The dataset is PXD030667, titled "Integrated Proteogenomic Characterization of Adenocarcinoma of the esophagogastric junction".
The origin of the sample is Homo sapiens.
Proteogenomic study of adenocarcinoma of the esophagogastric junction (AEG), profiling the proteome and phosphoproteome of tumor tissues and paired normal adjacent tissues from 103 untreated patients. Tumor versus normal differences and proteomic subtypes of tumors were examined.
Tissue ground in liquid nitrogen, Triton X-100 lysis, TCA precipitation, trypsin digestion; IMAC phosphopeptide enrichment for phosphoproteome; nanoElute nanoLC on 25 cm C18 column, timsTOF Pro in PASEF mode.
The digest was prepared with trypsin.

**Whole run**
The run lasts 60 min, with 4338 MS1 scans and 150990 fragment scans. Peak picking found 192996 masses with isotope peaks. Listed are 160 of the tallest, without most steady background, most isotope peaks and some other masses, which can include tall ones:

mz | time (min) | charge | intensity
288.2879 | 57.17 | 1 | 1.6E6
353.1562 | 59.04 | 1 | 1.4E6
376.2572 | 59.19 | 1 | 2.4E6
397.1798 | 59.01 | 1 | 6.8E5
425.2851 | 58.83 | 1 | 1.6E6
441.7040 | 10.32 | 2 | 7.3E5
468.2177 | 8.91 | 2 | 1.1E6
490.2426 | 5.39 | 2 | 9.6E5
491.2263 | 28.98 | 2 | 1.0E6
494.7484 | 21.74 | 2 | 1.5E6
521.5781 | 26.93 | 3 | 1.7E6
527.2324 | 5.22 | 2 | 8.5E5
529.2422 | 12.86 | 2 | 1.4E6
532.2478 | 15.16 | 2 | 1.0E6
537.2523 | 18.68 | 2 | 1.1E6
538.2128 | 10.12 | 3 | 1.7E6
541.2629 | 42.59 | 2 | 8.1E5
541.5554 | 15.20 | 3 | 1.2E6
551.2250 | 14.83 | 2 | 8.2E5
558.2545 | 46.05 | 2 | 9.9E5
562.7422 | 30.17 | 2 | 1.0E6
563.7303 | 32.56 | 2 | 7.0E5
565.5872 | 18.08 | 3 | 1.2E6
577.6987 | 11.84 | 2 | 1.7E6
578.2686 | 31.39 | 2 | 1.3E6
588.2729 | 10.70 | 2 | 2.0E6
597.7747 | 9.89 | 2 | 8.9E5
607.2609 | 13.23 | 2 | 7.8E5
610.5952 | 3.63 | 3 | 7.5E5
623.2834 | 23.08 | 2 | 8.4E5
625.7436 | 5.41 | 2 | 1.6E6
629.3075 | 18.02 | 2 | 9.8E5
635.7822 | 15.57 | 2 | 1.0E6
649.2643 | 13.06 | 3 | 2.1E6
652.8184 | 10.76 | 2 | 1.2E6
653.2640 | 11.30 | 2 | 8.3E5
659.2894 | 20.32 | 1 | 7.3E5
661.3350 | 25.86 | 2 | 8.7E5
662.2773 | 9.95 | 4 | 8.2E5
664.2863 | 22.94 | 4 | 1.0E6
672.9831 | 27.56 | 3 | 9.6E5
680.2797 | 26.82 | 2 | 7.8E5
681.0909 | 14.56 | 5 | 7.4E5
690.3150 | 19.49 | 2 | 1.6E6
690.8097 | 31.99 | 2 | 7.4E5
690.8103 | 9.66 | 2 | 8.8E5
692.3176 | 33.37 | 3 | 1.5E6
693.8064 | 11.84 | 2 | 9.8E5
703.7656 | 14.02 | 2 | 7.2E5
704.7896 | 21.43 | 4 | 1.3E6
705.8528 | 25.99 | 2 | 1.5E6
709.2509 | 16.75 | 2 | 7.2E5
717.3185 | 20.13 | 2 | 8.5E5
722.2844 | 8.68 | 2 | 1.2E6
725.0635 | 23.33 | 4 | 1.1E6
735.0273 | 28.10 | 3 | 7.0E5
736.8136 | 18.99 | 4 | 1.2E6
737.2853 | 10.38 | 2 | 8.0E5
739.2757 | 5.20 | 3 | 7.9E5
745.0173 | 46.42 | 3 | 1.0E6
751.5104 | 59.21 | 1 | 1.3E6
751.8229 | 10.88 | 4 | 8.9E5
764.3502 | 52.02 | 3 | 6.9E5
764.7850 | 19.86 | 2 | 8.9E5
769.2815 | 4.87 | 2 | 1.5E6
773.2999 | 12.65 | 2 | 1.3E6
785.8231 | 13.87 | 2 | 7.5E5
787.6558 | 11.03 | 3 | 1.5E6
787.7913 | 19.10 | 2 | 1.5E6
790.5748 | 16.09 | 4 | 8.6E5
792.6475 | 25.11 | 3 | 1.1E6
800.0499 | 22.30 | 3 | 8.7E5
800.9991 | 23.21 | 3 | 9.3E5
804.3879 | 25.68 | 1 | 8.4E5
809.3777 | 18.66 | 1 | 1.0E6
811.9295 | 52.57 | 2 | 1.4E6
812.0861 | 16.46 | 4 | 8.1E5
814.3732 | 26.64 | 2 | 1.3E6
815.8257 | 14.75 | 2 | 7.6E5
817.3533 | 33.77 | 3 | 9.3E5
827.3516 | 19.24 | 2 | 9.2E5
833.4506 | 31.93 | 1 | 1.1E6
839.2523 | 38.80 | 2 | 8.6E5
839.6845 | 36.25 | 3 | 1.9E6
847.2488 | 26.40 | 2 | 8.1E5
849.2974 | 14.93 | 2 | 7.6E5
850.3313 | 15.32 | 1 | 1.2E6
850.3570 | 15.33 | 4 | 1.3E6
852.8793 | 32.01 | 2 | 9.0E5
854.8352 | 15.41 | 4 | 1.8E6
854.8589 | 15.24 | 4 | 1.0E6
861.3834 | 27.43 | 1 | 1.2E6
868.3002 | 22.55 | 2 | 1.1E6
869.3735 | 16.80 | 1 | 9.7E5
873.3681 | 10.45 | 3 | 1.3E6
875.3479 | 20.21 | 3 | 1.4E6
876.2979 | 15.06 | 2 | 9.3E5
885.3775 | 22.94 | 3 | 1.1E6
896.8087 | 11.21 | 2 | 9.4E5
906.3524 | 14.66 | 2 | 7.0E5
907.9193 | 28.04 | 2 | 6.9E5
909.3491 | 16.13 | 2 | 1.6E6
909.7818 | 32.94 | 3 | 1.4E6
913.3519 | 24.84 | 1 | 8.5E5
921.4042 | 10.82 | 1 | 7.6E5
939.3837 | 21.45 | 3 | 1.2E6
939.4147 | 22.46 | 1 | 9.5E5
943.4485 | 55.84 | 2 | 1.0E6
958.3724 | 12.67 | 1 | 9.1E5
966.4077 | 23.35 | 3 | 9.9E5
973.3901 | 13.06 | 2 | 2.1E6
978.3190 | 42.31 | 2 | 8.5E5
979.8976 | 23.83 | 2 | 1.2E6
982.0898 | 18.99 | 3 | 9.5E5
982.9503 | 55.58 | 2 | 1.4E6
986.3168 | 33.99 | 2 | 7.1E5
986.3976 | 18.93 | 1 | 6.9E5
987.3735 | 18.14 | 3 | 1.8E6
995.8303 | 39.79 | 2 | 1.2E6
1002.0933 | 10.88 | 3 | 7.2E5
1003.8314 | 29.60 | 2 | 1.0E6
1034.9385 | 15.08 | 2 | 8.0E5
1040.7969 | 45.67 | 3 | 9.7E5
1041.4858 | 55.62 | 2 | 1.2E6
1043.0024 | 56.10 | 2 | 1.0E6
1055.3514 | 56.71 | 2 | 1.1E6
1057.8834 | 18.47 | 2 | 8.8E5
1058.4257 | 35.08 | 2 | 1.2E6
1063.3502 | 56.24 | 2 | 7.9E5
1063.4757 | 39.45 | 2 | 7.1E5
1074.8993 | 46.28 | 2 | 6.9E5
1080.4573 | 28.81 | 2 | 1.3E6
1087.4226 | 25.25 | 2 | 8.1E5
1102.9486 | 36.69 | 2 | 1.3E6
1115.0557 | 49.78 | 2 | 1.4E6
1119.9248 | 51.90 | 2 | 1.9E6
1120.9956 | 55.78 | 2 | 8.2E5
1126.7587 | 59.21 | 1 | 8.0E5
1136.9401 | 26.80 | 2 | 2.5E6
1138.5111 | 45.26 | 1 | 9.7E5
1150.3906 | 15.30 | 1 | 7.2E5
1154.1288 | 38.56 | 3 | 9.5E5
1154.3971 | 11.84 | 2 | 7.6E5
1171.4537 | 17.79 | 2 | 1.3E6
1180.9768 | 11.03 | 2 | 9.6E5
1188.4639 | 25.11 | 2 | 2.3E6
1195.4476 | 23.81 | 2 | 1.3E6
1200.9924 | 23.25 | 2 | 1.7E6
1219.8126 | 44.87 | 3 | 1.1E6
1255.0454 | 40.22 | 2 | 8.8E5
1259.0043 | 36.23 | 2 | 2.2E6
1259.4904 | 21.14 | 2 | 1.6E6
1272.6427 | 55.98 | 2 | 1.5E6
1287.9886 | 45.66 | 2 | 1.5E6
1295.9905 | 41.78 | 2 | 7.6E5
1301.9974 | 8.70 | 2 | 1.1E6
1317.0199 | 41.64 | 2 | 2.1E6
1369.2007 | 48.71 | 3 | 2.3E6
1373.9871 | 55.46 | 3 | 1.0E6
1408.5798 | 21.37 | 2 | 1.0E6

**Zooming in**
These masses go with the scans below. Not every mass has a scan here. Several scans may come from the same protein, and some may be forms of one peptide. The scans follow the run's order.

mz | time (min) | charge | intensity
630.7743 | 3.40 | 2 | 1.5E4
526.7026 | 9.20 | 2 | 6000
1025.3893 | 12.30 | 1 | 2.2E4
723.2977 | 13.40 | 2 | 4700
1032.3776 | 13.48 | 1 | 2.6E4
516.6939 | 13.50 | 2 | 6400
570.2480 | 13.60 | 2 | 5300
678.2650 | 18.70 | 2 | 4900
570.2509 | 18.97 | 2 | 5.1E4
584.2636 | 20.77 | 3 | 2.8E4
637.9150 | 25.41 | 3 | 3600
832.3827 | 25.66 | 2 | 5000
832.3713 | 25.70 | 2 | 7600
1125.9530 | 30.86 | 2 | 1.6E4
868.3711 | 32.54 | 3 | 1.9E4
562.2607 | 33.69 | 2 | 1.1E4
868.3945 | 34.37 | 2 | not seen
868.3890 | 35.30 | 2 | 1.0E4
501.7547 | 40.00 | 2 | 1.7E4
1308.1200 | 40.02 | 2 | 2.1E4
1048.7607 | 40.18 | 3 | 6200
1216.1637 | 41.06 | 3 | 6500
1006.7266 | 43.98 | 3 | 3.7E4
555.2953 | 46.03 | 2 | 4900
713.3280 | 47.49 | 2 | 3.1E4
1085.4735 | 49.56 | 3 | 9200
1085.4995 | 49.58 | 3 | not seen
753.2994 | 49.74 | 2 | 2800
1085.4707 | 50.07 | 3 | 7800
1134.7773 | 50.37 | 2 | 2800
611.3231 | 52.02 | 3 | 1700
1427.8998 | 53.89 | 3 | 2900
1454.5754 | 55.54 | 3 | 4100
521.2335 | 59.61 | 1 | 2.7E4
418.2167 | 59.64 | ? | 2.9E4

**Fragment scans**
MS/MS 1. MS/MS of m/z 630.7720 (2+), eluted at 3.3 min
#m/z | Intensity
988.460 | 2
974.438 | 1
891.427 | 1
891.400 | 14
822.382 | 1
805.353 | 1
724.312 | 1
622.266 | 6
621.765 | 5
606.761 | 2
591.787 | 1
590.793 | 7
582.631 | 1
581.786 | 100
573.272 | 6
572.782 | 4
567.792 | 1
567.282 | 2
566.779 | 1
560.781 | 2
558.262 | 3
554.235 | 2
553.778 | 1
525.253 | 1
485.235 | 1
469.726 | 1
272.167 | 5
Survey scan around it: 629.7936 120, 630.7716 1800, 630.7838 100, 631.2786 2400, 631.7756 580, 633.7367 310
Fragment assignments: 272.167 is y2, 581.786 is precursor-H3PO4^2, 621.765 is precursor-H2O^2, 622.266 is precursor-NH3^2, 724.312 is y5, 805.353 is b8-NH3, 822.382 is b8, 891.400 is b9-H3PO4, 988.460 is b10-H3PO4
Peptide matches:
- GPASSHRES(ph)PR, 0.90

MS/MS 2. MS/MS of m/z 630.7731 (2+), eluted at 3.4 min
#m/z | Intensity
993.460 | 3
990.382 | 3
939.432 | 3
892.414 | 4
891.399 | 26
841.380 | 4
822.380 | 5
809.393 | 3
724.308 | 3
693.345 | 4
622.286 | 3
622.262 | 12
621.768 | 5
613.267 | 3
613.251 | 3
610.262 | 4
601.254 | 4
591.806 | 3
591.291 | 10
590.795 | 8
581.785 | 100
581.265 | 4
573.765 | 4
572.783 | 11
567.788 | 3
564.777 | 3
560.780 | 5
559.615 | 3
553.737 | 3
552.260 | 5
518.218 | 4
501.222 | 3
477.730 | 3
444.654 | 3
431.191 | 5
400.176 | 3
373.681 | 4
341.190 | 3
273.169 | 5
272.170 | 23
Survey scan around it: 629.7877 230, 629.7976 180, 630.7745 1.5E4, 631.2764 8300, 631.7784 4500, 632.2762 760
Same precursor as scan 1 and at about the same time. Recurring here: scan 1's b8, y2 and y5.
Fragment assignments: 272.170 is y2, 341.190 is y3-H3PO4, 400.176 is b5, 431.191 is y6^2, 518.218 is y8^2, 553.737 is y9^2, 581.785 is precursor-H3PO4^2, 621.768 is precursor-H2O^2, 622.262 is precursor-NH3^2, 724.308 is y5, 822.380 is b8, 891.399 is b9-H3PO4
Peptide matches:
- GPASSHRES(ph)PR, 0.99

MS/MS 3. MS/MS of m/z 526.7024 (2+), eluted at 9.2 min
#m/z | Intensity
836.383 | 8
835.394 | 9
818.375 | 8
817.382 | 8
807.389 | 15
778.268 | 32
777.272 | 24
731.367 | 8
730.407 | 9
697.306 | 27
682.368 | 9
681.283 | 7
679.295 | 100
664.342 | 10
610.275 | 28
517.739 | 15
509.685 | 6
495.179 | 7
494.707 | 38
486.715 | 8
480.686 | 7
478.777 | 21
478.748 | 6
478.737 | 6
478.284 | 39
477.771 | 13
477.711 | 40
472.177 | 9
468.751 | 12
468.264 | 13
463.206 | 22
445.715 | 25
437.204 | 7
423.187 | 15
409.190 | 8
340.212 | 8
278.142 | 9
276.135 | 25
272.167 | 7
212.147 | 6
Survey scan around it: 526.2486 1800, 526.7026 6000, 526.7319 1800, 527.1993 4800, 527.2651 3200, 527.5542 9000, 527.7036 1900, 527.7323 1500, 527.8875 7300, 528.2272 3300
Fragment assignments: 276.135 is b2, 463.206 is y3, 477.711 is precursor-H3PO4^2, 494.707 is precursor-CH4SO^2, 610.275 is y4, 679.295 is y5-H3PO4, 777.272 is y5, 807.389 is y6-H3PO4
Peptide matches:
- M(ox)KS(ph)FC(cam)QR, 0.99

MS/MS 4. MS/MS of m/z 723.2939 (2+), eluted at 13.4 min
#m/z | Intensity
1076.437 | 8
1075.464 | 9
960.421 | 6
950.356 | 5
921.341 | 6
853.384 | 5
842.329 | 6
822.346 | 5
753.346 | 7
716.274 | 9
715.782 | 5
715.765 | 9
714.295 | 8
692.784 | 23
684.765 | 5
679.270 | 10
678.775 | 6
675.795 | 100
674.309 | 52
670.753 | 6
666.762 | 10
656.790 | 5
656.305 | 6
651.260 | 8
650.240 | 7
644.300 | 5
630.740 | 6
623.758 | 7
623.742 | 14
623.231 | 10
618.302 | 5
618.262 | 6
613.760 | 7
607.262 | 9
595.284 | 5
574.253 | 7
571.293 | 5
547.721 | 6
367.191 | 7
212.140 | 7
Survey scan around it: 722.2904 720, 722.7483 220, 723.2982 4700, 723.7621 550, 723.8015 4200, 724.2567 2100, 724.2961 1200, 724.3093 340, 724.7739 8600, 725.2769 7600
Fragment assignments: 367.191 is y3, 574.253 is y10-H3PO4^2, 595.284 is b6-H3PO4, 607.262 is y5-NH3, 623.231 is y10^2, 650.240 is b11^2, 666.762 is y11^2, 674.309 is precursor-H3PO4^2, 714.295 is precursor-H2O^2, 753.346 is y6, 822.346 is y7-H3PO4, 950.356 is b8
Peptide matches:
- LSTSHS(ph)EQEYGK, 0.55
- LSTS(ph)HSEQEYGK, 0.35
- LST(ph)SHSEQEYGK, 0.10

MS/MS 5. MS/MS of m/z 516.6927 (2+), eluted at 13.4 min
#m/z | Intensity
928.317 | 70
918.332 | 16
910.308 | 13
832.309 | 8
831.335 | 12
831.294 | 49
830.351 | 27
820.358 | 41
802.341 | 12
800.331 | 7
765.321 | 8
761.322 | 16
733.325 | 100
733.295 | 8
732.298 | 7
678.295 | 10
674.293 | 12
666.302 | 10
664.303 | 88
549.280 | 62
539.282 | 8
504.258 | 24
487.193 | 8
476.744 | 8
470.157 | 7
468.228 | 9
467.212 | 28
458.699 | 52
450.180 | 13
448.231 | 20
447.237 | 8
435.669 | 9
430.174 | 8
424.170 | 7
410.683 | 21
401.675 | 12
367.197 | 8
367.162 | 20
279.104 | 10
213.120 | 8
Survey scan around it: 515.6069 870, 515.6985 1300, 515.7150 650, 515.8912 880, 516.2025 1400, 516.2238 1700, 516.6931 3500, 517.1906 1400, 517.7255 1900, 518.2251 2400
Fragment assignments: 367.162 is y6-H3PO4^2, 410.683 is y7-H3PO4^2, 448.231 is y3, 549.280 is y4, 664.303 is y5, 733.325 is y6-H3PO4, 820.358 is y7-H3PO4, 831.294 is y6, 918.332 is y7
Peptide matches:
- NSS(ph)DTC(cam)LR, 0.98

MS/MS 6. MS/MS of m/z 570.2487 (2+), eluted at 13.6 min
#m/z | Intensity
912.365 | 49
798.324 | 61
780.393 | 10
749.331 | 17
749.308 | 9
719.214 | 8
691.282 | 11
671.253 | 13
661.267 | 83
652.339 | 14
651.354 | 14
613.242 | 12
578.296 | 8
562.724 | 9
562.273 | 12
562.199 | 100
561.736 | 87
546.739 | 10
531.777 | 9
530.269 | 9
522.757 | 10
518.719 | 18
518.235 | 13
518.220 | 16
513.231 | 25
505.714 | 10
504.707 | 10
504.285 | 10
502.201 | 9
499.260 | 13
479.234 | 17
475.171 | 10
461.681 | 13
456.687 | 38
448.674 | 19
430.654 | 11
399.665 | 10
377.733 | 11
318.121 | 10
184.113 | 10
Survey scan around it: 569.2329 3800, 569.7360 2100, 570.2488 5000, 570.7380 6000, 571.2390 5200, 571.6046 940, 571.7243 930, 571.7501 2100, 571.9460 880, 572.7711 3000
Fragment assignments: 399.665 is y6^2, 456.687 is y7^2, 475.171 is y3, 479.234 is b4, 513.231 is y8^2, 561.736 is precursor-NH3^2, 562.199 is y4, 578.296 is b5, 661.267 is y5, 798.324 is y6, 912.365 is y7
Peptide matches:
- NLNHVSY(ph)GR, 0.99

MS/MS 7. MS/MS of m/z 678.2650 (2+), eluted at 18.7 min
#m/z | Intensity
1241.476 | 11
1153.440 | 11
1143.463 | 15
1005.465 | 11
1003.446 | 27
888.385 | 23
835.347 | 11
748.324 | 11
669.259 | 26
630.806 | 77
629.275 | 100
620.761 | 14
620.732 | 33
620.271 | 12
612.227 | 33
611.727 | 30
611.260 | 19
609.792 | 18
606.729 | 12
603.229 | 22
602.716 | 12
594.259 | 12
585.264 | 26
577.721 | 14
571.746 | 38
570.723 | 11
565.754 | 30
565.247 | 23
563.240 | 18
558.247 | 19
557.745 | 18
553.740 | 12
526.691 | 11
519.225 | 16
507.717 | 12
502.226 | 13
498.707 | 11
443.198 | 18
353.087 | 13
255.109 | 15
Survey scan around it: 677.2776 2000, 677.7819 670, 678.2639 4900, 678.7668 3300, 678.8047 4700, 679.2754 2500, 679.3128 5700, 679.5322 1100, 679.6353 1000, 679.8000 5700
Fragment assignments: 255.109 is b4-H3PO4, 353.087 is b4, 502.226 is y10^2, 526.691 is b11^2, 565.247 is y12-H3PO4^2, 565.754 is y12-H3PO4^2 iso1, 571.746 is b13-H3PO4^2, 585.264 is y6, 611.727 is b13-H2O^2, 612.227 is b13-H2O^2 iso1, 620.732 is b13^2, 629.275 is precursor-H3PO4^2, 669.259 is precursor-H2O^2, 748.324 is y7, 835.347 is y8, 888.385 is y9-H2O, 1003.446 is y10, 1153.440 is b12
Peptide matches:
- AGGS(ph)PASYHGSTSP, 0.99

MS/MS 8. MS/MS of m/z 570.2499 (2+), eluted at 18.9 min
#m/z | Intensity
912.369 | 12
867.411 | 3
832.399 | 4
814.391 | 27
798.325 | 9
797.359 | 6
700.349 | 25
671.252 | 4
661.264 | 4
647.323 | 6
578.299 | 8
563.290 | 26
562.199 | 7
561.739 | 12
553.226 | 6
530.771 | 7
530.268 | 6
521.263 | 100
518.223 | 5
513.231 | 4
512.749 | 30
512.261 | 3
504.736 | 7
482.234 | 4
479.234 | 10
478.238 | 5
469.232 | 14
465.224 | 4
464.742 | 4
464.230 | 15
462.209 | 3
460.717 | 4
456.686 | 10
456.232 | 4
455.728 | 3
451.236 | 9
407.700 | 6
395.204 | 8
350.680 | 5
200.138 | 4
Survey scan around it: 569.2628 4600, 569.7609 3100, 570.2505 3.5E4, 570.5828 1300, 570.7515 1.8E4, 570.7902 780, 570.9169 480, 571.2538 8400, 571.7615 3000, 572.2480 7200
The same precursor as scan 6, but 5 min later. A modification may sit on another residue here, which would move the fragments between the two sites. Shared peaks include scan 6's b4, b5, y4, y5, y6, y7, y7^2 and y8^2.
Fragment assignments: 200.138 is a2, 350.680 is y6-H3PO4^2, 395.204 is y3, 407.700 is y7-H3PO4^2, 451.236 is a4, 456.686 is y7^2, 462.209 is b4-NH3, 464.230 is y4-H3PO4, 479.234 is b4, 513.231 is y8^2, 521.263 is precursor-H3PO4^2, 561.739 is precursor-NH3^2, 562.199 is y4, 563.290 is y5-H3PO4, 578.299 is b5, 647.323 is b6-H3PO4, 661.264 is y5, 700.349 is y6-H3PO4, 798.325 is y6, 814.391 is y7-H3PO4, 867.411 is b8-H3PO4, 912.369 is y7
Peptide matches:
- NLNHVS(ph)YGR, 0.99

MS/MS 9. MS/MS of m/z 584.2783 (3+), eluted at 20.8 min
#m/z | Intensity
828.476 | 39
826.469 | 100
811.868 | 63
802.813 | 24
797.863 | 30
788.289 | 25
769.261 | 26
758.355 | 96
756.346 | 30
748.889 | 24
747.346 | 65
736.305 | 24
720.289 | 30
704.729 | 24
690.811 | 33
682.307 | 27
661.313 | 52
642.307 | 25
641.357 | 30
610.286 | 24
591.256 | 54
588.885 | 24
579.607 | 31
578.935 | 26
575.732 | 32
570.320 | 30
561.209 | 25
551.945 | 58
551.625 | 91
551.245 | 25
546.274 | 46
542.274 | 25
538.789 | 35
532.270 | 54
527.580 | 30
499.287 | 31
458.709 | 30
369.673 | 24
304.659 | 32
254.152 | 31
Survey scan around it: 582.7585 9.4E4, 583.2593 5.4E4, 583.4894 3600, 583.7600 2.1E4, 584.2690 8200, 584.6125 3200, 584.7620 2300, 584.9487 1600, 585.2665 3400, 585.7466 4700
Fragment assignments: 499.287 is b4, 532.270 is y4, 542.274 is y10-H3PO4^2, 551.625 is precursor-H3PO4^3, 570.320 is b5, 591.256 is y10^2, 610.286 is b11^2, 641.357 is b6, 661.313 is y5, 682.307 is y12-NH3^2, 690.811 is y12^2, 747.346 is y13^2, 758.355 is y6, 811.868 is y14^2, 826.469 is b8
Peptide matches:
- KELQAAGKS(ph)PEDLER, 0.99

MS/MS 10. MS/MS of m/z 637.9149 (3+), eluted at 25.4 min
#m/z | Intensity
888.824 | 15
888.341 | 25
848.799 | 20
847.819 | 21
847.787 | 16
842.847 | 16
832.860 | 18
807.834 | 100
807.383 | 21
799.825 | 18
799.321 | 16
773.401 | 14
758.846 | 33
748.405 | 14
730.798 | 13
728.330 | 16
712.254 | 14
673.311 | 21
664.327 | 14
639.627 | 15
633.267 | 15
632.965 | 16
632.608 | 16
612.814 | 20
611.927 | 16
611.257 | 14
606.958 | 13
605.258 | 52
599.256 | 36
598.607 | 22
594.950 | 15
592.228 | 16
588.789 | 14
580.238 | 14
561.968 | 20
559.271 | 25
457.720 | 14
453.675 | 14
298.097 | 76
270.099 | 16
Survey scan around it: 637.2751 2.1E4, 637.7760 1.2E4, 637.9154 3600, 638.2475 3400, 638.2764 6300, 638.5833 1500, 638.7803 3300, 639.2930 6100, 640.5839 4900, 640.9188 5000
Fragment assignments: 270.099 is a2, 298.097 is b2, 559.271 is y5, 605.258 is precursor-H3PO4^3, 673.311 is y6, 730.798 is y11^2, 758.846 is y13-H3PO4^2, 799.321 is y13-NH3^2, 799.825 is y13-NH3^2 iso1, 807.834 is y13^2, 847.819 is b13^2
Peptide matches:
- HC(cam)PGYRDS(ph)WNPEDAK, 0.80
- HC(cam)PGY(ph)RDSWNPEDAK, 0.10

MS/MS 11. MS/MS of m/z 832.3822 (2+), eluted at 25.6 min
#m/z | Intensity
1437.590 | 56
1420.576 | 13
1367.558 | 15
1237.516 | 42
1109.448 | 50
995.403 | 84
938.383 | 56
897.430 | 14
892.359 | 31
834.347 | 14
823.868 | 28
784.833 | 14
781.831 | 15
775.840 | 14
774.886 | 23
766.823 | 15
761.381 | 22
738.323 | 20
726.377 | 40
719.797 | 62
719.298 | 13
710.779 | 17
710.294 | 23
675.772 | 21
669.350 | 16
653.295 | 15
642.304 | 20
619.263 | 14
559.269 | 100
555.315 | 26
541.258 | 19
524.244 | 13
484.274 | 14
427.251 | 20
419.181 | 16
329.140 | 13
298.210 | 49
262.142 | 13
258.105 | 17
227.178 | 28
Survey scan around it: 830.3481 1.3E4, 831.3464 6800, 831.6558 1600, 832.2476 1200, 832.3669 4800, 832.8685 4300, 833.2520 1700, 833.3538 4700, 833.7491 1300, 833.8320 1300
Fragment assignments: 227.178 is b2, 262.142 is y2, 298.210 is b3, 427.251 is b4, 484.274 is b5, 541.258 is y5-H2O, 555.315 is b6, 559.269 is y5, 619.263 is y12^2, 642.304 is y6-H3PO4, 669.350 is b7, 710.294 is y14-H2O^2, 710.779 is y14-NH3^2, 719.298 is y14^2, 726.377 is b8, 766.823 is y15-H2O^2, 775.840 is y15^2, 823.868 is precursor-NH3^2, 897.430 is y9-H3PO4, 938.383 is y8, 995.403 is y9, 1109.448 is y10, 1237.516 is y12, 1420.576 is y14-NH3, 1437.590 is y14
Peptide matches:
- IIAEGANGPTT(ph)PEADK, 0.90
- IIAEGANGPT(ph)TPEADK, 0.10

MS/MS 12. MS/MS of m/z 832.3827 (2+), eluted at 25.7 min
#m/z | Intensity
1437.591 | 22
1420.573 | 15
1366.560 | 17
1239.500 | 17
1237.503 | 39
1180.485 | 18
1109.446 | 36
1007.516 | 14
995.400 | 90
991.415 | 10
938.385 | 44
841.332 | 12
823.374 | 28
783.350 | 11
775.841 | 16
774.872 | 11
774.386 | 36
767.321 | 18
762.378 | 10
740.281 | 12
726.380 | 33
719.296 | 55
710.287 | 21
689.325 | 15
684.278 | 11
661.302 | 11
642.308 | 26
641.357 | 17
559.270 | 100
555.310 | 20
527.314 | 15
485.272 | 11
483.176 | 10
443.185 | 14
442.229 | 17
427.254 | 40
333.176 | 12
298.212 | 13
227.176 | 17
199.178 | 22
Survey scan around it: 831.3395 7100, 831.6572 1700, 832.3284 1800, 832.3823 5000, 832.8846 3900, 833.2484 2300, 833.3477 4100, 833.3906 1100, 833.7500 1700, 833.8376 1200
Same precursor as scan 11 and at about the same time. The peaks in common include scan 11's y5, y8, y9, y10, y12, y14, y14^2 and y15^2.
Fragment assignments: 199.178 is a2, 227.176 is b2, 298.212 is b3, 333.176 is y3, 427.254 is b4, 527.314 is a6, 555.310 is b6, 559.270 is y5, 642.308 is y6-H3PO4, 710.287 is y14-H2O^2, 719.296 is y14^2, 726.380 is b8, 740.281 is y6, 767.321 is y15-NH3^2, 775.841 is y15^2, 823.374 is precursor-H2O^2, 841.332 is y7, 938.385 is y8, 995.400 is y9, 1007.516 is b11-H3PO4, 1109.446 is y10, 1180.485 is y11, 1237.503 is y12, 1366.560 is y13, 1420.573 is y14-NH3, 1437.591 is y14
Peptide matches:
- IIAEGANGPTT(ph)PEADK, 0.98

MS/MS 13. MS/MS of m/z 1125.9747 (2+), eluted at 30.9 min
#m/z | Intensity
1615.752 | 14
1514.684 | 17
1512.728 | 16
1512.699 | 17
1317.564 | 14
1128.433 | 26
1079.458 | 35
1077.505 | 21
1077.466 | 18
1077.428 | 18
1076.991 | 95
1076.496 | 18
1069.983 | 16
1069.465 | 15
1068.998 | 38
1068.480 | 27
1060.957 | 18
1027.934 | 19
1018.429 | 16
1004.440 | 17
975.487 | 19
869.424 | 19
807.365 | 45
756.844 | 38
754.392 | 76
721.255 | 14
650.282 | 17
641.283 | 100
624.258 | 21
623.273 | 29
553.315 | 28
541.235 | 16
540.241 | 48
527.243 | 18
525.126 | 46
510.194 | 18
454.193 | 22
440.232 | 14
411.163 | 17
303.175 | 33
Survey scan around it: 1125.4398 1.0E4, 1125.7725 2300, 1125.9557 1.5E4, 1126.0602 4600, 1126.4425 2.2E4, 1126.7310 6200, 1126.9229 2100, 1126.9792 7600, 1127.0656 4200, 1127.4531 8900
Fragment assignments: 303.175 is y2, 440.232 is y3, 525.126 is b4, 540.241 is b5-H3PO4, 553.315 is y4, 641.283 is b6-H3PO4, 721.255 is b6-H2O, 754.392 is y6, 756.844 is y13^2, 807.365 is y14^2, 869.424 is y7, 1069.465 is y9-H2O, 1076.991 is precursor-H3PO4^2, 1512.699 is y13
Peptide matches:
- NS(ph)QDITPVDNSMDSNIHQR, 0.90

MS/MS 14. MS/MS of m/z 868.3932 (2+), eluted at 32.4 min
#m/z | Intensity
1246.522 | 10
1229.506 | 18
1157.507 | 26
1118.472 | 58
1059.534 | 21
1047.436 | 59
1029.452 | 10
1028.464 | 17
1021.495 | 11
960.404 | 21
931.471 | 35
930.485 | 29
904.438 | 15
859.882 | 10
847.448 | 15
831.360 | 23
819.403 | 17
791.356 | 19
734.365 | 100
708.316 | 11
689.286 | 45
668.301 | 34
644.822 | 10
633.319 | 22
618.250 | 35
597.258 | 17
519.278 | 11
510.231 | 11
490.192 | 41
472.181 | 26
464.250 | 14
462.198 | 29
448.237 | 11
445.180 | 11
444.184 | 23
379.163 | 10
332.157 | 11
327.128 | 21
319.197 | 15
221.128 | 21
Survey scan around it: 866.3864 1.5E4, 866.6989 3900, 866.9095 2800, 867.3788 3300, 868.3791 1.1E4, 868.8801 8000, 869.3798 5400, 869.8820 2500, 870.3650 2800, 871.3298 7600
Fragment assignments: 221.128 is a2, 319.197 is y3, 332.157 is b3-H2O, 448.237 is y4, 519.278 is y5, 633.319 is y6, 644.822 is y12-H3PO4^2, 708.316 is b6, 734.365 is y7, 791.356 is b7-H3PO4, 819.403 is precursor-H3PO4^2, 847.448 is y8, 859.882 is precursor-NH3^2, 904.438 is b8-H3PO4, 930.485 is y9-H3PO4, 1028.464 is y9, 1059.534 is y10-H3PO4, 1157.507 is y10
Peptide matches:
- TFTTQET(ph)ITNAETAK, 0.99

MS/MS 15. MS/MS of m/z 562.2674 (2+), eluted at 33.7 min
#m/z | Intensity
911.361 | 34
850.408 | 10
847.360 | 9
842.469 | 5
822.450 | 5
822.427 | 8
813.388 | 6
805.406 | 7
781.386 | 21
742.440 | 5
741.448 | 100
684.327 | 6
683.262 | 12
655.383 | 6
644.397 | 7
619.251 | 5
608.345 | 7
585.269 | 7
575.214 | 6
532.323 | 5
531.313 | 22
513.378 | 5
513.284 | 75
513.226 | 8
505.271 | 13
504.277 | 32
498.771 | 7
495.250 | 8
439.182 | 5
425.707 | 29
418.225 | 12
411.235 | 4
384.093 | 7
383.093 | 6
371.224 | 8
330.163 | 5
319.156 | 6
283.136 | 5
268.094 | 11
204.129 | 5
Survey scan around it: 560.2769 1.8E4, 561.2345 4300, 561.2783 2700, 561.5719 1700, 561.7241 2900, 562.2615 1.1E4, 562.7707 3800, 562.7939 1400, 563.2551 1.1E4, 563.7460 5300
Fragment assignments: 204.129 is y2, 319.156 is y3, 371.224 is y7^2, 383.093 is b3, 418.225 is y4, 495.250 is b5-H3PO4, 513.284 is precursor-H3PO4^2, 531.313 is y5, 575.214 is b5-H2O, 608.345 is b6-H3PO4, 644.397 is y6, 741.448 is y7, 822.427 is b8-H3PO4
Peptide matches:
- S(ph)NTPILVDGK, 0.75
- SNT(ph)PILVDGK, 0.20

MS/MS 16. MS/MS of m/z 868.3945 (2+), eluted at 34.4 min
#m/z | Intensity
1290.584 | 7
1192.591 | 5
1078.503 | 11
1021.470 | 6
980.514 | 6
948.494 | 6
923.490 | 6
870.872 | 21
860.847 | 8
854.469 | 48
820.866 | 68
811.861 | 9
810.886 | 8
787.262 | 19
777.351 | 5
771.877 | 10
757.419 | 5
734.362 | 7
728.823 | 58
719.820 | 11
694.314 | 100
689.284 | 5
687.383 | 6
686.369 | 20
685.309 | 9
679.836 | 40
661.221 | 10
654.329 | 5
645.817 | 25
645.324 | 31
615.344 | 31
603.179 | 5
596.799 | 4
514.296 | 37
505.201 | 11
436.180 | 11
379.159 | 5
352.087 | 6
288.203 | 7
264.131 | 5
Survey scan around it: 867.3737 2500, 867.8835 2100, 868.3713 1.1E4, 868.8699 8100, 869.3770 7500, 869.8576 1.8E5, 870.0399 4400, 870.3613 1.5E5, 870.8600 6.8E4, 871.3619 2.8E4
Fragment assignments: 685.309 is y12-NH3^2, 734.362 is y7, 948.494 is y9
Peptide matches:
- TFTT(ph)QETITNAETAK, 0.20
- T(ph)FTTQETITNAETAK, 0.15
- TFTTQET(ph)ITNAETAK, 0.10
- TFT(ph)TQETITNAETAK, 0.10

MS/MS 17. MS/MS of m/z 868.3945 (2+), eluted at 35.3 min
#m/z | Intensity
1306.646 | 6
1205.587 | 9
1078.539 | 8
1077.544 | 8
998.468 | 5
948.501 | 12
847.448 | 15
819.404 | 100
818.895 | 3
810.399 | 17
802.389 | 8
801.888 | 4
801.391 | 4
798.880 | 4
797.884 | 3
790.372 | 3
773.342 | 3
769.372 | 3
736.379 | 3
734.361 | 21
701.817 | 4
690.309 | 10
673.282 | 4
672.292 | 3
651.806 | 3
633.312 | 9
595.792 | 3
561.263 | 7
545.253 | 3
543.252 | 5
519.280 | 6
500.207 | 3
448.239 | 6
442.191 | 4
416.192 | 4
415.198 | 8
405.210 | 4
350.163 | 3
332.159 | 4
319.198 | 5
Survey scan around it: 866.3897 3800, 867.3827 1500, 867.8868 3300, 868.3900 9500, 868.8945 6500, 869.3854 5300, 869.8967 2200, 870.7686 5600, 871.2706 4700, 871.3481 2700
Same precursor as scan 14, but 3 min later. A modification may sit on another residue here, which would move the fragments between the two sites. The peaks in common include scan 14's y3, y4, y5, y6, y7 and y8.
Fragment assignments: 319.198 is y3, 332.159 is b3-H3PO4, 448.239 is y4, 519.280 is y5, 561.263 is b5-H3PO4, 633.312 is y6, 690.309 is b6-H3PO4, 734.361 is y7, 769.372 is y14-NH3^2, 819.404 is precursor-H3PO4^2, 847.448 is y8, 948.501 is y9, 1077.544 is y10, 1078.539 is y10 iso1, 1205.587 is y11, 1306.646 is y12
Peptide matches:
- T(ph)FTTQETITNAETAK, 0.75
- TFT(ph)TQETITNAETAK, 0.20

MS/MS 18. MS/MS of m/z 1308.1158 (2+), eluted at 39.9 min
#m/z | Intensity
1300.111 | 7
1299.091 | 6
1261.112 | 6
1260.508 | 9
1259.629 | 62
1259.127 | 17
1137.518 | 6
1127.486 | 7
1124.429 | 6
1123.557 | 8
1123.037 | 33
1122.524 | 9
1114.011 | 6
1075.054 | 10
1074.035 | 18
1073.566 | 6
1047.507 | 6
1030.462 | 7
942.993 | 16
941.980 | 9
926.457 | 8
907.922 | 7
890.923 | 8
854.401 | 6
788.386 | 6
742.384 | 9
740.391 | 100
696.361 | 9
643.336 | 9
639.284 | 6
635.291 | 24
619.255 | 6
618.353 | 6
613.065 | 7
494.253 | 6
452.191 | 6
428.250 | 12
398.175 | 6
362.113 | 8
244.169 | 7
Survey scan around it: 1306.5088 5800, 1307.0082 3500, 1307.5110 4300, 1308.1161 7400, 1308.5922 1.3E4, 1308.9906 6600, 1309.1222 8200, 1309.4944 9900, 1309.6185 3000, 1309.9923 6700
Fragment assignments: no assignments
Peptide matches: not identified

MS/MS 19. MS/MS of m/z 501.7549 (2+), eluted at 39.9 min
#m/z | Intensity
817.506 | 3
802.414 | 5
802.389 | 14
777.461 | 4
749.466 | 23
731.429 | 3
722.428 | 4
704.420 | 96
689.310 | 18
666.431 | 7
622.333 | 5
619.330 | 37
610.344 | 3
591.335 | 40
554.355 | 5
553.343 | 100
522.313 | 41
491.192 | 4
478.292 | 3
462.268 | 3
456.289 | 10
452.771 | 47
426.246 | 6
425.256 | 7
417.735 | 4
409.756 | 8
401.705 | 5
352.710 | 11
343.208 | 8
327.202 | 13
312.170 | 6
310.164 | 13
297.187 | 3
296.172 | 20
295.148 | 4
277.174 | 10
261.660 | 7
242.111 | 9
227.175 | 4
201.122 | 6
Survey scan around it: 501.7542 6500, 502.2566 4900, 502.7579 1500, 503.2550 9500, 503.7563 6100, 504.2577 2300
Fragment assignments: 201.122 is b2, 227.175 is internal LL, 261.660 is y4^2, 295.148 is y2-NH3, 296.172 is y5-H3PO4^2, 352.710 is y6-H3PO4^2, 401.705 is y6^2, 425.256 is y3, 452.771 is precursor-H3PO4^2, 522.313 is y4, 591.335 is y5-H3PO4, 689.310 is y5, 704.420 is y6-H3PO4, 802.389 is y6, 817.506 is y7-H3PO4
Peptide matches:
- SLLS(ph)PLHR, 0.99

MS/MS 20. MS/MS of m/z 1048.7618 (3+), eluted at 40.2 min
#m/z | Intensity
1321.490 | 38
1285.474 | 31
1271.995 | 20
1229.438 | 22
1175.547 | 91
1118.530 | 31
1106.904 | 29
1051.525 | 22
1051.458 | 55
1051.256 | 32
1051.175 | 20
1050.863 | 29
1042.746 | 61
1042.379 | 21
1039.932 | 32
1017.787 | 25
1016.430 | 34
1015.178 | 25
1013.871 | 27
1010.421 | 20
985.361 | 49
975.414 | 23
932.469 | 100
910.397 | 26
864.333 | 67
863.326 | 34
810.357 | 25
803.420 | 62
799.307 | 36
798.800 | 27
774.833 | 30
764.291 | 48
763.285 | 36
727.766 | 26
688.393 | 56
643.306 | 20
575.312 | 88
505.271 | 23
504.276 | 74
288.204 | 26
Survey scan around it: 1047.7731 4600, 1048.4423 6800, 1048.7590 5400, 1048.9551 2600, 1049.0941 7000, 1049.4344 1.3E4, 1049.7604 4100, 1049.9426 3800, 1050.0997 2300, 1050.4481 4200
Fragment assignments: 288.204 is y2, 504.276 is y4, 575.312 is y5, 643.306 is b6, 688.393 is y6, 727.766 is b12^2, 763.285 is b13^2, 774.833 is y14^2, 798.800 is b14^2, 799.307 is b14^2 iso1, 803.420 is y7, 810.357 is y15^2, 863.326 is b15^2, 910.397 is y17^2, 932.469 is y8, 985.361 is b17^2, 1013.871 is b18^2, 1042.379 is b19^2, 1042.746 is precursor-H2O^3, 1106.904 is b20^2, 1118.530 is y10, 1175.547 is y11, 1271.995 is b24-H3PO4^2, 1285.474 is b23^2
Peptide matches:
- KAEENAS(ph)QEEEEAAEDEGGEEDLASELR, 0.99

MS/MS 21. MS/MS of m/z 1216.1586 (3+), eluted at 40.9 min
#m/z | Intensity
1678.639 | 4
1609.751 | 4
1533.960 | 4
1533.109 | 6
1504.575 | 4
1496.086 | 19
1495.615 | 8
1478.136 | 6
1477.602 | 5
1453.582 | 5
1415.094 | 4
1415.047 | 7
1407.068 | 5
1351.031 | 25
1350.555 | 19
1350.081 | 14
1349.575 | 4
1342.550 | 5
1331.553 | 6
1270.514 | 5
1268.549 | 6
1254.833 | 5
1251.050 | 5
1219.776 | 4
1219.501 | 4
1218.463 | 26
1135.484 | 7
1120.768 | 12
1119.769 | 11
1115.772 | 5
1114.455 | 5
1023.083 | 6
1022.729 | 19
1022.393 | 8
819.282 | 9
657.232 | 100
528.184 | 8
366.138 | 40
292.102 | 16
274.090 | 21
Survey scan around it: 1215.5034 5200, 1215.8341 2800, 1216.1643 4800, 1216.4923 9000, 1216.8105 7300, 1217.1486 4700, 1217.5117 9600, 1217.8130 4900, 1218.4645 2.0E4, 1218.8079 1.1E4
Fragment assignments: no assignments
Peptide matches: unknown

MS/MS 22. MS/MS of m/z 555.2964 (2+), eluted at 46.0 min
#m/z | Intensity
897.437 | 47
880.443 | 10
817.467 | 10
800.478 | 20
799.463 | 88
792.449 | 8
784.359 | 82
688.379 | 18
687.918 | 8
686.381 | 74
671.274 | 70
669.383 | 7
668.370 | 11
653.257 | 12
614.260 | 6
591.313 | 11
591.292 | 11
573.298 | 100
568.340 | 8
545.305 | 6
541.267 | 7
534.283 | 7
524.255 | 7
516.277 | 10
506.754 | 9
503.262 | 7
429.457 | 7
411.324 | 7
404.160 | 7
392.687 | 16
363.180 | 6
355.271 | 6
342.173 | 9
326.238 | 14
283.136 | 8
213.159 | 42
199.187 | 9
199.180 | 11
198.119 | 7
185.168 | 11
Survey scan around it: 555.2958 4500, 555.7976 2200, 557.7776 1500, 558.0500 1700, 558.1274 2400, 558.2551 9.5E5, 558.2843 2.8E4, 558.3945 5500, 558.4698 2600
Fragment assignments: 185.168 is a2, 213.159 is b2, 326.238 is b3, 392.687 is y8^2, 516.277 is y6-H3PO4, 573.298 is y7-H3PO4, 614.260 is y6, 653.257 is y7-H2O, 671.274 is y7, 686.381 is y8-H3PO4, 784.359 is y8, 799.463 is y9-H3PO4, 897.437 is y9
Peptide matches:
- LVLLGSGS(ph)VGK, 0.55
- LVLLGS(ph)GSVGK, 0.35

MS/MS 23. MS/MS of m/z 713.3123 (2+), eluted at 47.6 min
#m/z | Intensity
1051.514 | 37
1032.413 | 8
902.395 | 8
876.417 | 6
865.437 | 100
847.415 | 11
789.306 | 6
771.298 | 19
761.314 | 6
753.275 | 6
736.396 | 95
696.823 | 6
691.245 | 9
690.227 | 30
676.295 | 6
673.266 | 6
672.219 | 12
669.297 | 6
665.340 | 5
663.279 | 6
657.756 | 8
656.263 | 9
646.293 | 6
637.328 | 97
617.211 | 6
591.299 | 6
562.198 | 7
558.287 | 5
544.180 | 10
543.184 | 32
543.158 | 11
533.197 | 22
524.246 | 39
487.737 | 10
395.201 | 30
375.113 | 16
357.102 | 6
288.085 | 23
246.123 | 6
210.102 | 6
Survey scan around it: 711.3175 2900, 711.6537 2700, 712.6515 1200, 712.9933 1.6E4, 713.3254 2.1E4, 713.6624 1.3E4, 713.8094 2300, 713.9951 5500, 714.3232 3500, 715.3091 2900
Fragment assignments: 288.085 is b3, 357.102 is b4-H2O, 375.113 is b4, 395.201 is y3, 524.246 is y4, 543.184 is b5-H2O, 637.328 is y5, 672.219 is b6-H2O, 690.227 is b6, 736.396 is y6, 771.298 is b7-H2O, 789.306 is b7, 865.437 is y7, 902.395 is b8, 1051.514 is y8
Peptide matches:
- DDGSWEVIEGYR, 0.99

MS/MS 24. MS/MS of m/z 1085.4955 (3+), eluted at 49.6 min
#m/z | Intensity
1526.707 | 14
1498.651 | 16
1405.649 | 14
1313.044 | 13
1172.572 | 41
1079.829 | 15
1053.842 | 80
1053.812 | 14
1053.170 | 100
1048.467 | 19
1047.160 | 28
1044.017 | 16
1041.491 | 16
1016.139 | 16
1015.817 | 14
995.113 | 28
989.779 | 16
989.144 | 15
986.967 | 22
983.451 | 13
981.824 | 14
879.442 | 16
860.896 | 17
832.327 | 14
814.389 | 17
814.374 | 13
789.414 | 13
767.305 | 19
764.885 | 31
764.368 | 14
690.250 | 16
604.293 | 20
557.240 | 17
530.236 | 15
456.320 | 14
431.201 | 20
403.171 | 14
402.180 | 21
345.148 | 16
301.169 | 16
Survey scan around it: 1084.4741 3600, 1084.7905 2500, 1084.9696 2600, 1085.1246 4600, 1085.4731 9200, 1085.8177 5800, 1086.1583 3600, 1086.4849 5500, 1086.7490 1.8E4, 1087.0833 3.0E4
Fragment assignments: 402.180 is b3, 764.368 is y14^2, 814.389 is b7-H3PO4, 986.967 is y18^2, 1079.829 is precursor-NH3^3, 1498.651 is b12
Peptide matches:
- LC(cam)QFS(ph)PVQELSEQTPETSPDKEEASIPK, 0.50

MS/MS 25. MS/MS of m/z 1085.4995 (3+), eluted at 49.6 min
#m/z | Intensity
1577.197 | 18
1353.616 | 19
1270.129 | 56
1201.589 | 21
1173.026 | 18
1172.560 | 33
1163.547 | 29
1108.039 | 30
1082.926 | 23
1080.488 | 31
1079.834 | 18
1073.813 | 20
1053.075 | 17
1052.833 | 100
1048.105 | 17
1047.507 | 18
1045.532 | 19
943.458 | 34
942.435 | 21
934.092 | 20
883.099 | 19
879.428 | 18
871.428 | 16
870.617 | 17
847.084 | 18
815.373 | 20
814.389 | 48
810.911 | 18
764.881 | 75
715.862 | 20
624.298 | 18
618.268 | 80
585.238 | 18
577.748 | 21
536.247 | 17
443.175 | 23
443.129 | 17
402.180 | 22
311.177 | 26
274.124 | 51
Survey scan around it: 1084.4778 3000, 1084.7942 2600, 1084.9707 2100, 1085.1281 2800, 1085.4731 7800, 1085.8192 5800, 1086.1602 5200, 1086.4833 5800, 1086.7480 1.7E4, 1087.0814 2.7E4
Fragment assignments: 274.124 is b2, 402.180 is b3, 618.268 is b5-H3PO4, 715.862 is y13^2, 814.389 is b7-H3PO4, 942.435 is b8-H3PO4, 943.458 is y17^2, 1052.833 is precursor-H3PO4^3, 1079.834 is precursor-NH3^3, 1108.039 is y20^2, 1163.547 is y21-NH3^2, 1270.129 is y23^2, 1353.616 is y24^2
Peptide matches:
- LC(cam)QFS(ph)PVQELSEQTPETSPDKEEASIPK, 0.90

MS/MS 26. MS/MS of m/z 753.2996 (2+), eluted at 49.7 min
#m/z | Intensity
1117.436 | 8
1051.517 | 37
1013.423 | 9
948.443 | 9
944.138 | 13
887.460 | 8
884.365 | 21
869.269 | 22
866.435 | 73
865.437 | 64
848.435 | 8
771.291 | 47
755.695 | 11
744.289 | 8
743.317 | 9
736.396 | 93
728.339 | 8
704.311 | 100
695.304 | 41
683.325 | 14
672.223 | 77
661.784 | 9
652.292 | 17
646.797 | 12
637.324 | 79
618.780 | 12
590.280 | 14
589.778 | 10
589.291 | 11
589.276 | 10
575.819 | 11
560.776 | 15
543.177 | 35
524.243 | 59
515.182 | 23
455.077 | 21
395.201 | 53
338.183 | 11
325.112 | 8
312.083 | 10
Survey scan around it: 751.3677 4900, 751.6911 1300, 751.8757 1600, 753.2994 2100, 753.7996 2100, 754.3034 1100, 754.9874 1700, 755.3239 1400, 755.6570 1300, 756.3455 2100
Compared with scan 23, the neutral mass is about 79.97 Da heavier. Recurring here: scan 23's y3, y4, y5, y6, y7 and y8. Shifted by that mass: that scan's b4 to 455.077, b7 to 869.269.
Fragment assignments: 338.183 is y2, 395.201 is y3, 455.077 is b4, 524.243 is y4, 543.177 is b5-H3PO4, 560.776 is y9-H3PO4^2, 637.324 is y5, 646.797 is y11-H3PO4^2, 672.223 is b6-H3PO4, 704.311 is precursor-H3PO4^2, 736.396 is y6, 744.289 is precursor-H2O^2, 771.291 is b7-H3PO4, 865.437 is y7, 869.269 is b7, 1013.423 is b9-H3PO4, 1051.517 is y8
Peptide matches:
- DDGS(ph)WEVIEGYR, 0.99

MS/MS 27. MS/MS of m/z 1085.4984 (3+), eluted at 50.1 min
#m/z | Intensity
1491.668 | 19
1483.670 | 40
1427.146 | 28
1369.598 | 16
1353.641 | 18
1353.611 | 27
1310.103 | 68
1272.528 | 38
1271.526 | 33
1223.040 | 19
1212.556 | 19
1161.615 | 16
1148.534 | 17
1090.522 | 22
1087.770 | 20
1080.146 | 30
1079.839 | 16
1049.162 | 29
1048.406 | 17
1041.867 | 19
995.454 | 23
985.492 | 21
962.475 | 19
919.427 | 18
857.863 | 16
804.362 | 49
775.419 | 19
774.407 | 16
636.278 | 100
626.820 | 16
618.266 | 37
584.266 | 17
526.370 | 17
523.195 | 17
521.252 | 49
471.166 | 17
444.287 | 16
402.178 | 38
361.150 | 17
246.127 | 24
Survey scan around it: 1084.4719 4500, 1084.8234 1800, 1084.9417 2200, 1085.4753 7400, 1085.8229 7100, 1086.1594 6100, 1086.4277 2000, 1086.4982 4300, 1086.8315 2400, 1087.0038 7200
Fragment assignments: 246.127 is a2, 402.178 is b3, 523.195 is internal C(cam)QFS, 618.266 is b5-H2O, 636.278 is b5, 804.362 is y14^2, 1310.103 is y23^2, 1353.611 is y24^2, 1427.146 is y25^2
Peptide matches:
- LC(cam)QFSPVQELSEQTPETS(ph)PDKEEASIPK, 0.40
- LC(cam)QFSPVQELSEQTPETSPDKEEAS(ph)IPK, 0.10
- LC(cam)QFSPVQELSEQTPET(ph)SPDKEEASIPK, 0.05

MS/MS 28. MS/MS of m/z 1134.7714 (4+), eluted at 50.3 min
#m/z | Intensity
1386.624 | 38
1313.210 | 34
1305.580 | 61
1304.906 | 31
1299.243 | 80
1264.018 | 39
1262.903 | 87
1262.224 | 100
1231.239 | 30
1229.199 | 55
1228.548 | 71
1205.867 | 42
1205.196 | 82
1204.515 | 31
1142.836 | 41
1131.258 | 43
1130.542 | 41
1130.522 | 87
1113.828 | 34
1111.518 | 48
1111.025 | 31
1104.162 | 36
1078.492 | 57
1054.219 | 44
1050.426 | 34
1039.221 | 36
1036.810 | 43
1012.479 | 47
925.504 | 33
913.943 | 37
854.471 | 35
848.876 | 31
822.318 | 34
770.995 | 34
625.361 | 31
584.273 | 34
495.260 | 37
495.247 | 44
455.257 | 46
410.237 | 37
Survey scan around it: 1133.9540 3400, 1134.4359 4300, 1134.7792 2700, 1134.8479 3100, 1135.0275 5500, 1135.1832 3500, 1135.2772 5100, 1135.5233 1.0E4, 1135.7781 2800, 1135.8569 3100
Fragment assignments: no assignments
Peptide matches: not identified

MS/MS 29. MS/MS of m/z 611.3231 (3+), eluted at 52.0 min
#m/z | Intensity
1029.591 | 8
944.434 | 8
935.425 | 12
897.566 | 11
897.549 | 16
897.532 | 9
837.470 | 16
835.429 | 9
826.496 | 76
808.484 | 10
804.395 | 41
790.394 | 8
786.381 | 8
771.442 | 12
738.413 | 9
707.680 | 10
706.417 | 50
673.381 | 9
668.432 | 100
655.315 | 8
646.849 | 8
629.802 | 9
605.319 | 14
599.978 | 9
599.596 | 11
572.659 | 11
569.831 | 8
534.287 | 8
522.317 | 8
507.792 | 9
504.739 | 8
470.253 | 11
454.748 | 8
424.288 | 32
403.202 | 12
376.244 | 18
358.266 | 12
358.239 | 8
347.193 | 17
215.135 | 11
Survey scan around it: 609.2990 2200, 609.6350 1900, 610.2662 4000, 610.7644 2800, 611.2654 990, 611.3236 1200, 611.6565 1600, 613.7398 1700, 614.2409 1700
Fragment assignments: 215.135 is internal IT, 424.288 is b4-H3PO4, 454.748 is b9-H3PO4^2, 605.319 is precursor-H2O^3, 646.849 is y13-H2O^2, 668.432 is y6, 706.417 is b7-H3PO4, 786.381 is b7-H2O, 804.395 is b7, 808.484 is y8-H2O, 826.496 is y8, 897.532 is y9, 935.425 is b8
Peptide matches:
- KIS(ph)LPGQMAGTPITPLK, 0.90

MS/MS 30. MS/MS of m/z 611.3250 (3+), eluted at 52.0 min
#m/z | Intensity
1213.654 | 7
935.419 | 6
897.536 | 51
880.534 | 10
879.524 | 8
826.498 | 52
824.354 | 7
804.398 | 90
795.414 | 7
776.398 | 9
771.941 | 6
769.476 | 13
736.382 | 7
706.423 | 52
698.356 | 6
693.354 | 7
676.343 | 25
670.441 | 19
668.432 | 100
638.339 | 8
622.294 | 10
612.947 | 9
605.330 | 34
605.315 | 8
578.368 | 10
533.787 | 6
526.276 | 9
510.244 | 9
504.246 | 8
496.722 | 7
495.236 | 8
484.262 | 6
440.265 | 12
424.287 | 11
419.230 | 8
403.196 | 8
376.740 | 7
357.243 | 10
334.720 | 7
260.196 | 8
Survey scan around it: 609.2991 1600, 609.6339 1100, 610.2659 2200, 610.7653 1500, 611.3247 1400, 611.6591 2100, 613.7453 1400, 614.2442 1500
Same precursor as scan 29 and at about the same time. Recurring here: scan 29's b7, y6, y8 and y9.
Fragment assignments: 260.196 is y2, 334.720 is y6^2, 357.243 is y3, 419.230 is b8-H3PO4^2, 424.287 is b4-H3PO4, 440.265 is y9-H2O^2, 533.787 is b11-H3PO4^2, 578.368 is b6-H3PO4, 605.330 is precursor-H2O^3, 622.294 is b12-H2O^2, 668.432 is y6, 676.343 is b6, 706.423 is b7-H3PO4, 769.476 is y7, 776.398 is a7, 804.398 is b7, 826.498 is y8, 879.524 is y9-H2O, 897.536 is y9, 1213.654 is y12
Peptide matches:
- KIS(ph)LPGQMAGTPITPLK, 0.99

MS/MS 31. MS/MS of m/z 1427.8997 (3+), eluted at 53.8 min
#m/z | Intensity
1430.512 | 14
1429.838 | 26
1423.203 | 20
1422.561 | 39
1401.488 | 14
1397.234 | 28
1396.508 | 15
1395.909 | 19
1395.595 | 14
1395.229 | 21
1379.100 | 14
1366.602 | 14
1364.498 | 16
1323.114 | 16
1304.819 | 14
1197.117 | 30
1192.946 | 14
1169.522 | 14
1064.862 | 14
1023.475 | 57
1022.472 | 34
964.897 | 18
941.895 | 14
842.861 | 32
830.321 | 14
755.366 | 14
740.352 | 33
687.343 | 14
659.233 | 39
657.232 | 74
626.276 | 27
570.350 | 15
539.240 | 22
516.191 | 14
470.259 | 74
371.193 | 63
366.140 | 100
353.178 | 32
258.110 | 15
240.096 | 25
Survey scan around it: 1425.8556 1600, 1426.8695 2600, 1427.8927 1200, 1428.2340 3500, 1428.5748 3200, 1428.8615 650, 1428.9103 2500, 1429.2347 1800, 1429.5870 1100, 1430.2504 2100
Fragment assignments: 240.096 is b2-H2O, 258.110 is b2, 353.178 is b3-H2O, 371.193 is b3, 470.259 is b4, 516.191 is internal PSESD, 539.240 is y4, 626.276 is y5, 842.861 is y15^2, 964.897 is y17^2, 1022.472 is y9, 1169.522 is y10, 1395.229 is precursor-H3PO4^3
Peptide matches:
- EQLVPGS(ph)DKVEEDSEDEEEEEDPSESDFPGELSGFC(cam)R, 0.40
- EQLVPGSDKVEEDS(ph)EDEEEEEDPSESDFPGELSGFC(cam)R, 0.30
- EQLVPGSDKVEEDSEDEEEEEDPSES(ph)DFPGELSGFC(cam)R, 0.10
- EQLVPGSDKVEEDSEDEEEEEDPS(ph)ESDFPGELSGFC(cam)R, 0.05

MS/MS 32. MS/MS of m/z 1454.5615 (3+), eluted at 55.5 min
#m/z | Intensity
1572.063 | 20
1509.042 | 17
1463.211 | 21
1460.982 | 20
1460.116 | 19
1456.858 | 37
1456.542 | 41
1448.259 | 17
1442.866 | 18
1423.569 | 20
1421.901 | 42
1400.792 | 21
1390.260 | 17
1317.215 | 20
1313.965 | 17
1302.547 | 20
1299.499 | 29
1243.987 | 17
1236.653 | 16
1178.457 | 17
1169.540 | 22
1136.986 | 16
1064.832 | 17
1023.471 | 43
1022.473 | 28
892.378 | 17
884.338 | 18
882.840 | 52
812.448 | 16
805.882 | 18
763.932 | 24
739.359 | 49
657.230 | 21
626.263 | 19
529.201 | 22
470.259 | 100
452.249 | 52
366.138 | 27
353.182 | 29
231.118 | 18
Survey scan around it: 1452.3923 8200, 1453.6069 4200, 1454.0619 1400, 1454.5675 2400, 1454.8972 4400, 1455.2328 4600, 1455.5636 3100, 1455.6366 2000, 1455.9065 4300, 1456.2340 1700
Fragment assignments: 353.182 is b3-H2O, 452.249 is b4-H2O, 470.259 is b4, 626.263 is y5, 739.359 is y6, 882.840 is y15^2, 1022.473 is y9, 1169.540 is y10, 1299.499 is b22^2, 1421.901 is precursor-H3PO4^3
Peptide matches:
- EQLVPGS(ph)DKVEEDSEDEEEEEDPSES(ph)DFPGELSGFC(cam)R, 0.30
- EQLVPGSDKVEEDS(ph)EDEEEEEDPSES(ph)DFPGELSGFC(cam)R, 0.15
- EQLVPGS(ph)DKVEEDSEDEEEEEDPS(ph)ESDFPGELSGFC(cam)R, 0.05

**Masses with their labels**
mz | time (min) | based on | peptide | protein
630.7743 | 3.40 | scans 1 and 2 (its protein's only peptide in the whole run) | GPASSHRES(ph)PR | MBLAC1 (rests on one peptide)
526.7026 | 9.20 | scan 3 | M(ox)KS(ph)FC(cam)QR | GPI
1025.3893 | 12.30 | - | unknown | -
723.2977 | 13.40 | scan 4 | LSTSHS(ph)EQEYGK (site uncertain) | EPN2 (or a close relative)
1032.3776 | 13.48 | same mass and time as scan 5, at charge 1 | NSS(ph)DTC(cam)LR | TBC1D22B
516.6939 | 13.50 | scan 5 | NSS(ph)DTC(cam)LR | TBC1D22B
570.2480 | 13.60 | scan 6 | NLNHVSY(ph)GR | GLUD2 (or a close relative)
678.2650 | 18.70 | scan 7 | AGGS(ph)PASYHGSTSP | EPN2 (or a close relative)
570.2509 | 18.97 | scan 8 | NLNHVS(ph)YGR | GLUD2 (or a close relative)
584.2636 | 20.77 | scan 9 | KELQAAGKS(ph)PEDLER | GPI
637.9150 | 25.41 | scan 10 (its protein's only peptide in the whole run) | HC(cam)PGYRDS(ph)WNPEDAK (site uncertain) | P2RY11 (rests on one peptide)
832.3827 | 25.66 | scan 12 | IIAEGANGPTT(ph)PEADK | GLUD2 (or a close relative)
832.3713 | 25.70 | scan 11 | IIAEGANGPTT(ph)PEADK (site uncertain) | GLUD2 (or a close relative)
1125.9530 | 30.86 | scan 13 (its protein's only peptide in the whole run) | NS(ph)QDITPVDNSMDSNIHQR | NEO1 (rests on one peptide)
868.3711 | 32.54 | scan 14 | TFTTQET(ph)ITNAETAK | GPI
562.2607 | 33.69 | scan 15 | S(ph)NTPILVDGK (site uncertain) | GPI
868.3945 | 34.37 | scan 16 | TFTT(ph)QETITNAETAK (only a guess) | GPI, if the peptide is right
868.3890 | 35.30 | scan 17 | T(ph)FTTQETITNAETAK (site uncertain) | GPI
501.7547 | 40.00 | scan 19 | SLLS(ph)PLHR | DUSP16
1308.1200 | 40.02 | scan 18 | unknown | -
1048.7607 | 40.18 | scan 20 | KAEENAS(ph)QEEEEAAEDEGGEEDLASELR | ZHX3
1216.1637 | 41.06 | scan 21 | unknown | -
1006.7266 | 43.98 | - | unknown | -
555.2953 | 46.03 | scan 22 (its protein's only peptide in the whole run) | LVLLGSGS(ph)VGK (site uncertain) | RAB17 (rests on one peptide)
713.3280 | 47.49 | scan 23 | DDGSWEVIEGYR | GLUD2 (or a close relative)
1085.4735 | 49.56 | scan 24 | LC(cam)QFS(ph)PVQELSEQTPETSPDKEEASIPK (uncertain) | DUSP16, if the peptide is right
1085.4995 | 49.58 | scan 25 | LC(cam)QFS(ph)PVQELSEQTPETSPDKEEASIPK | DUSP16
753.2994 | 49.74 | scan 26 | DDGS(ph)WEVIEGYR | GLUD2 (or a close relative)
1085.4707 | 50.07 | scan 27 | LC(cam)QFSPVQELSEQTPETS(ph)PDKEEASIPK (only a guess) | DUSP16, if the peptide is right
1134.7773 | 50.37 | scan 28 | unknown | -
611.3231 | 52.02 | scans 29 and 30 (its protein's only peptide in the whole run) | KIS(ph)LPGQMAGTPITPLK | GORASP2 (rests on one peptide)
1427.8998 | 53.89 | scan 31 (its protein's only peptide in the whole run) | EQLVPGS(ph)DKVEEDSEDEEEEEDPSESDFPGELSGFC(cam)R (site uncertain) | EVA1C (rests on one peptide)
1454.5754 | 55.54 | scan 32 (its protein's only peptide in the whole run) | EQLVPGS(ph)DKVEEDSEDEEEEEDPSES(ph)DFPGELSGFC(cam)R (only a guess) | EVA1C, if the peptide is right (rests on one peptide)
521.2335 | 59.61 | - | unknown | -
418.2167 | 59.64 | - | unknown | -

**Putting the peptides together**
- Scans 3, 9, 14, 15 and 17: 4 peptides of Glucose-6-phosphate isomerase (GPI, P06744). These scans cover residues 107-116, 129-135, 212-226 and 447-461 of its 558 residues. Scan 16 may belong here too.
- Scans 4 and 7: 2 peptides of Isoform 2 of Epsin-2 (EPN2, O95208-2). These scans cover residues 177-202 of its 584 residues. Each could also come from a close relative.
- Scans 6, 8, 11, 12, 23 and 26: 3 peptides of Glutamate dehydrogenase 2, mitochondrial (GLUD2, P49448). These scans cover residues 125-136, 400-415 and 445-453 of its 558 residues. Each could also come from a close relative.
- Scans 19 and 25: 2 peptides of Dual specificity protein phosphatase 16 (DUSP16, Q9BY84). These scans cover residues 442-469 and 498-505 of its 665 residues. Scans 24 and 27 may belong here too.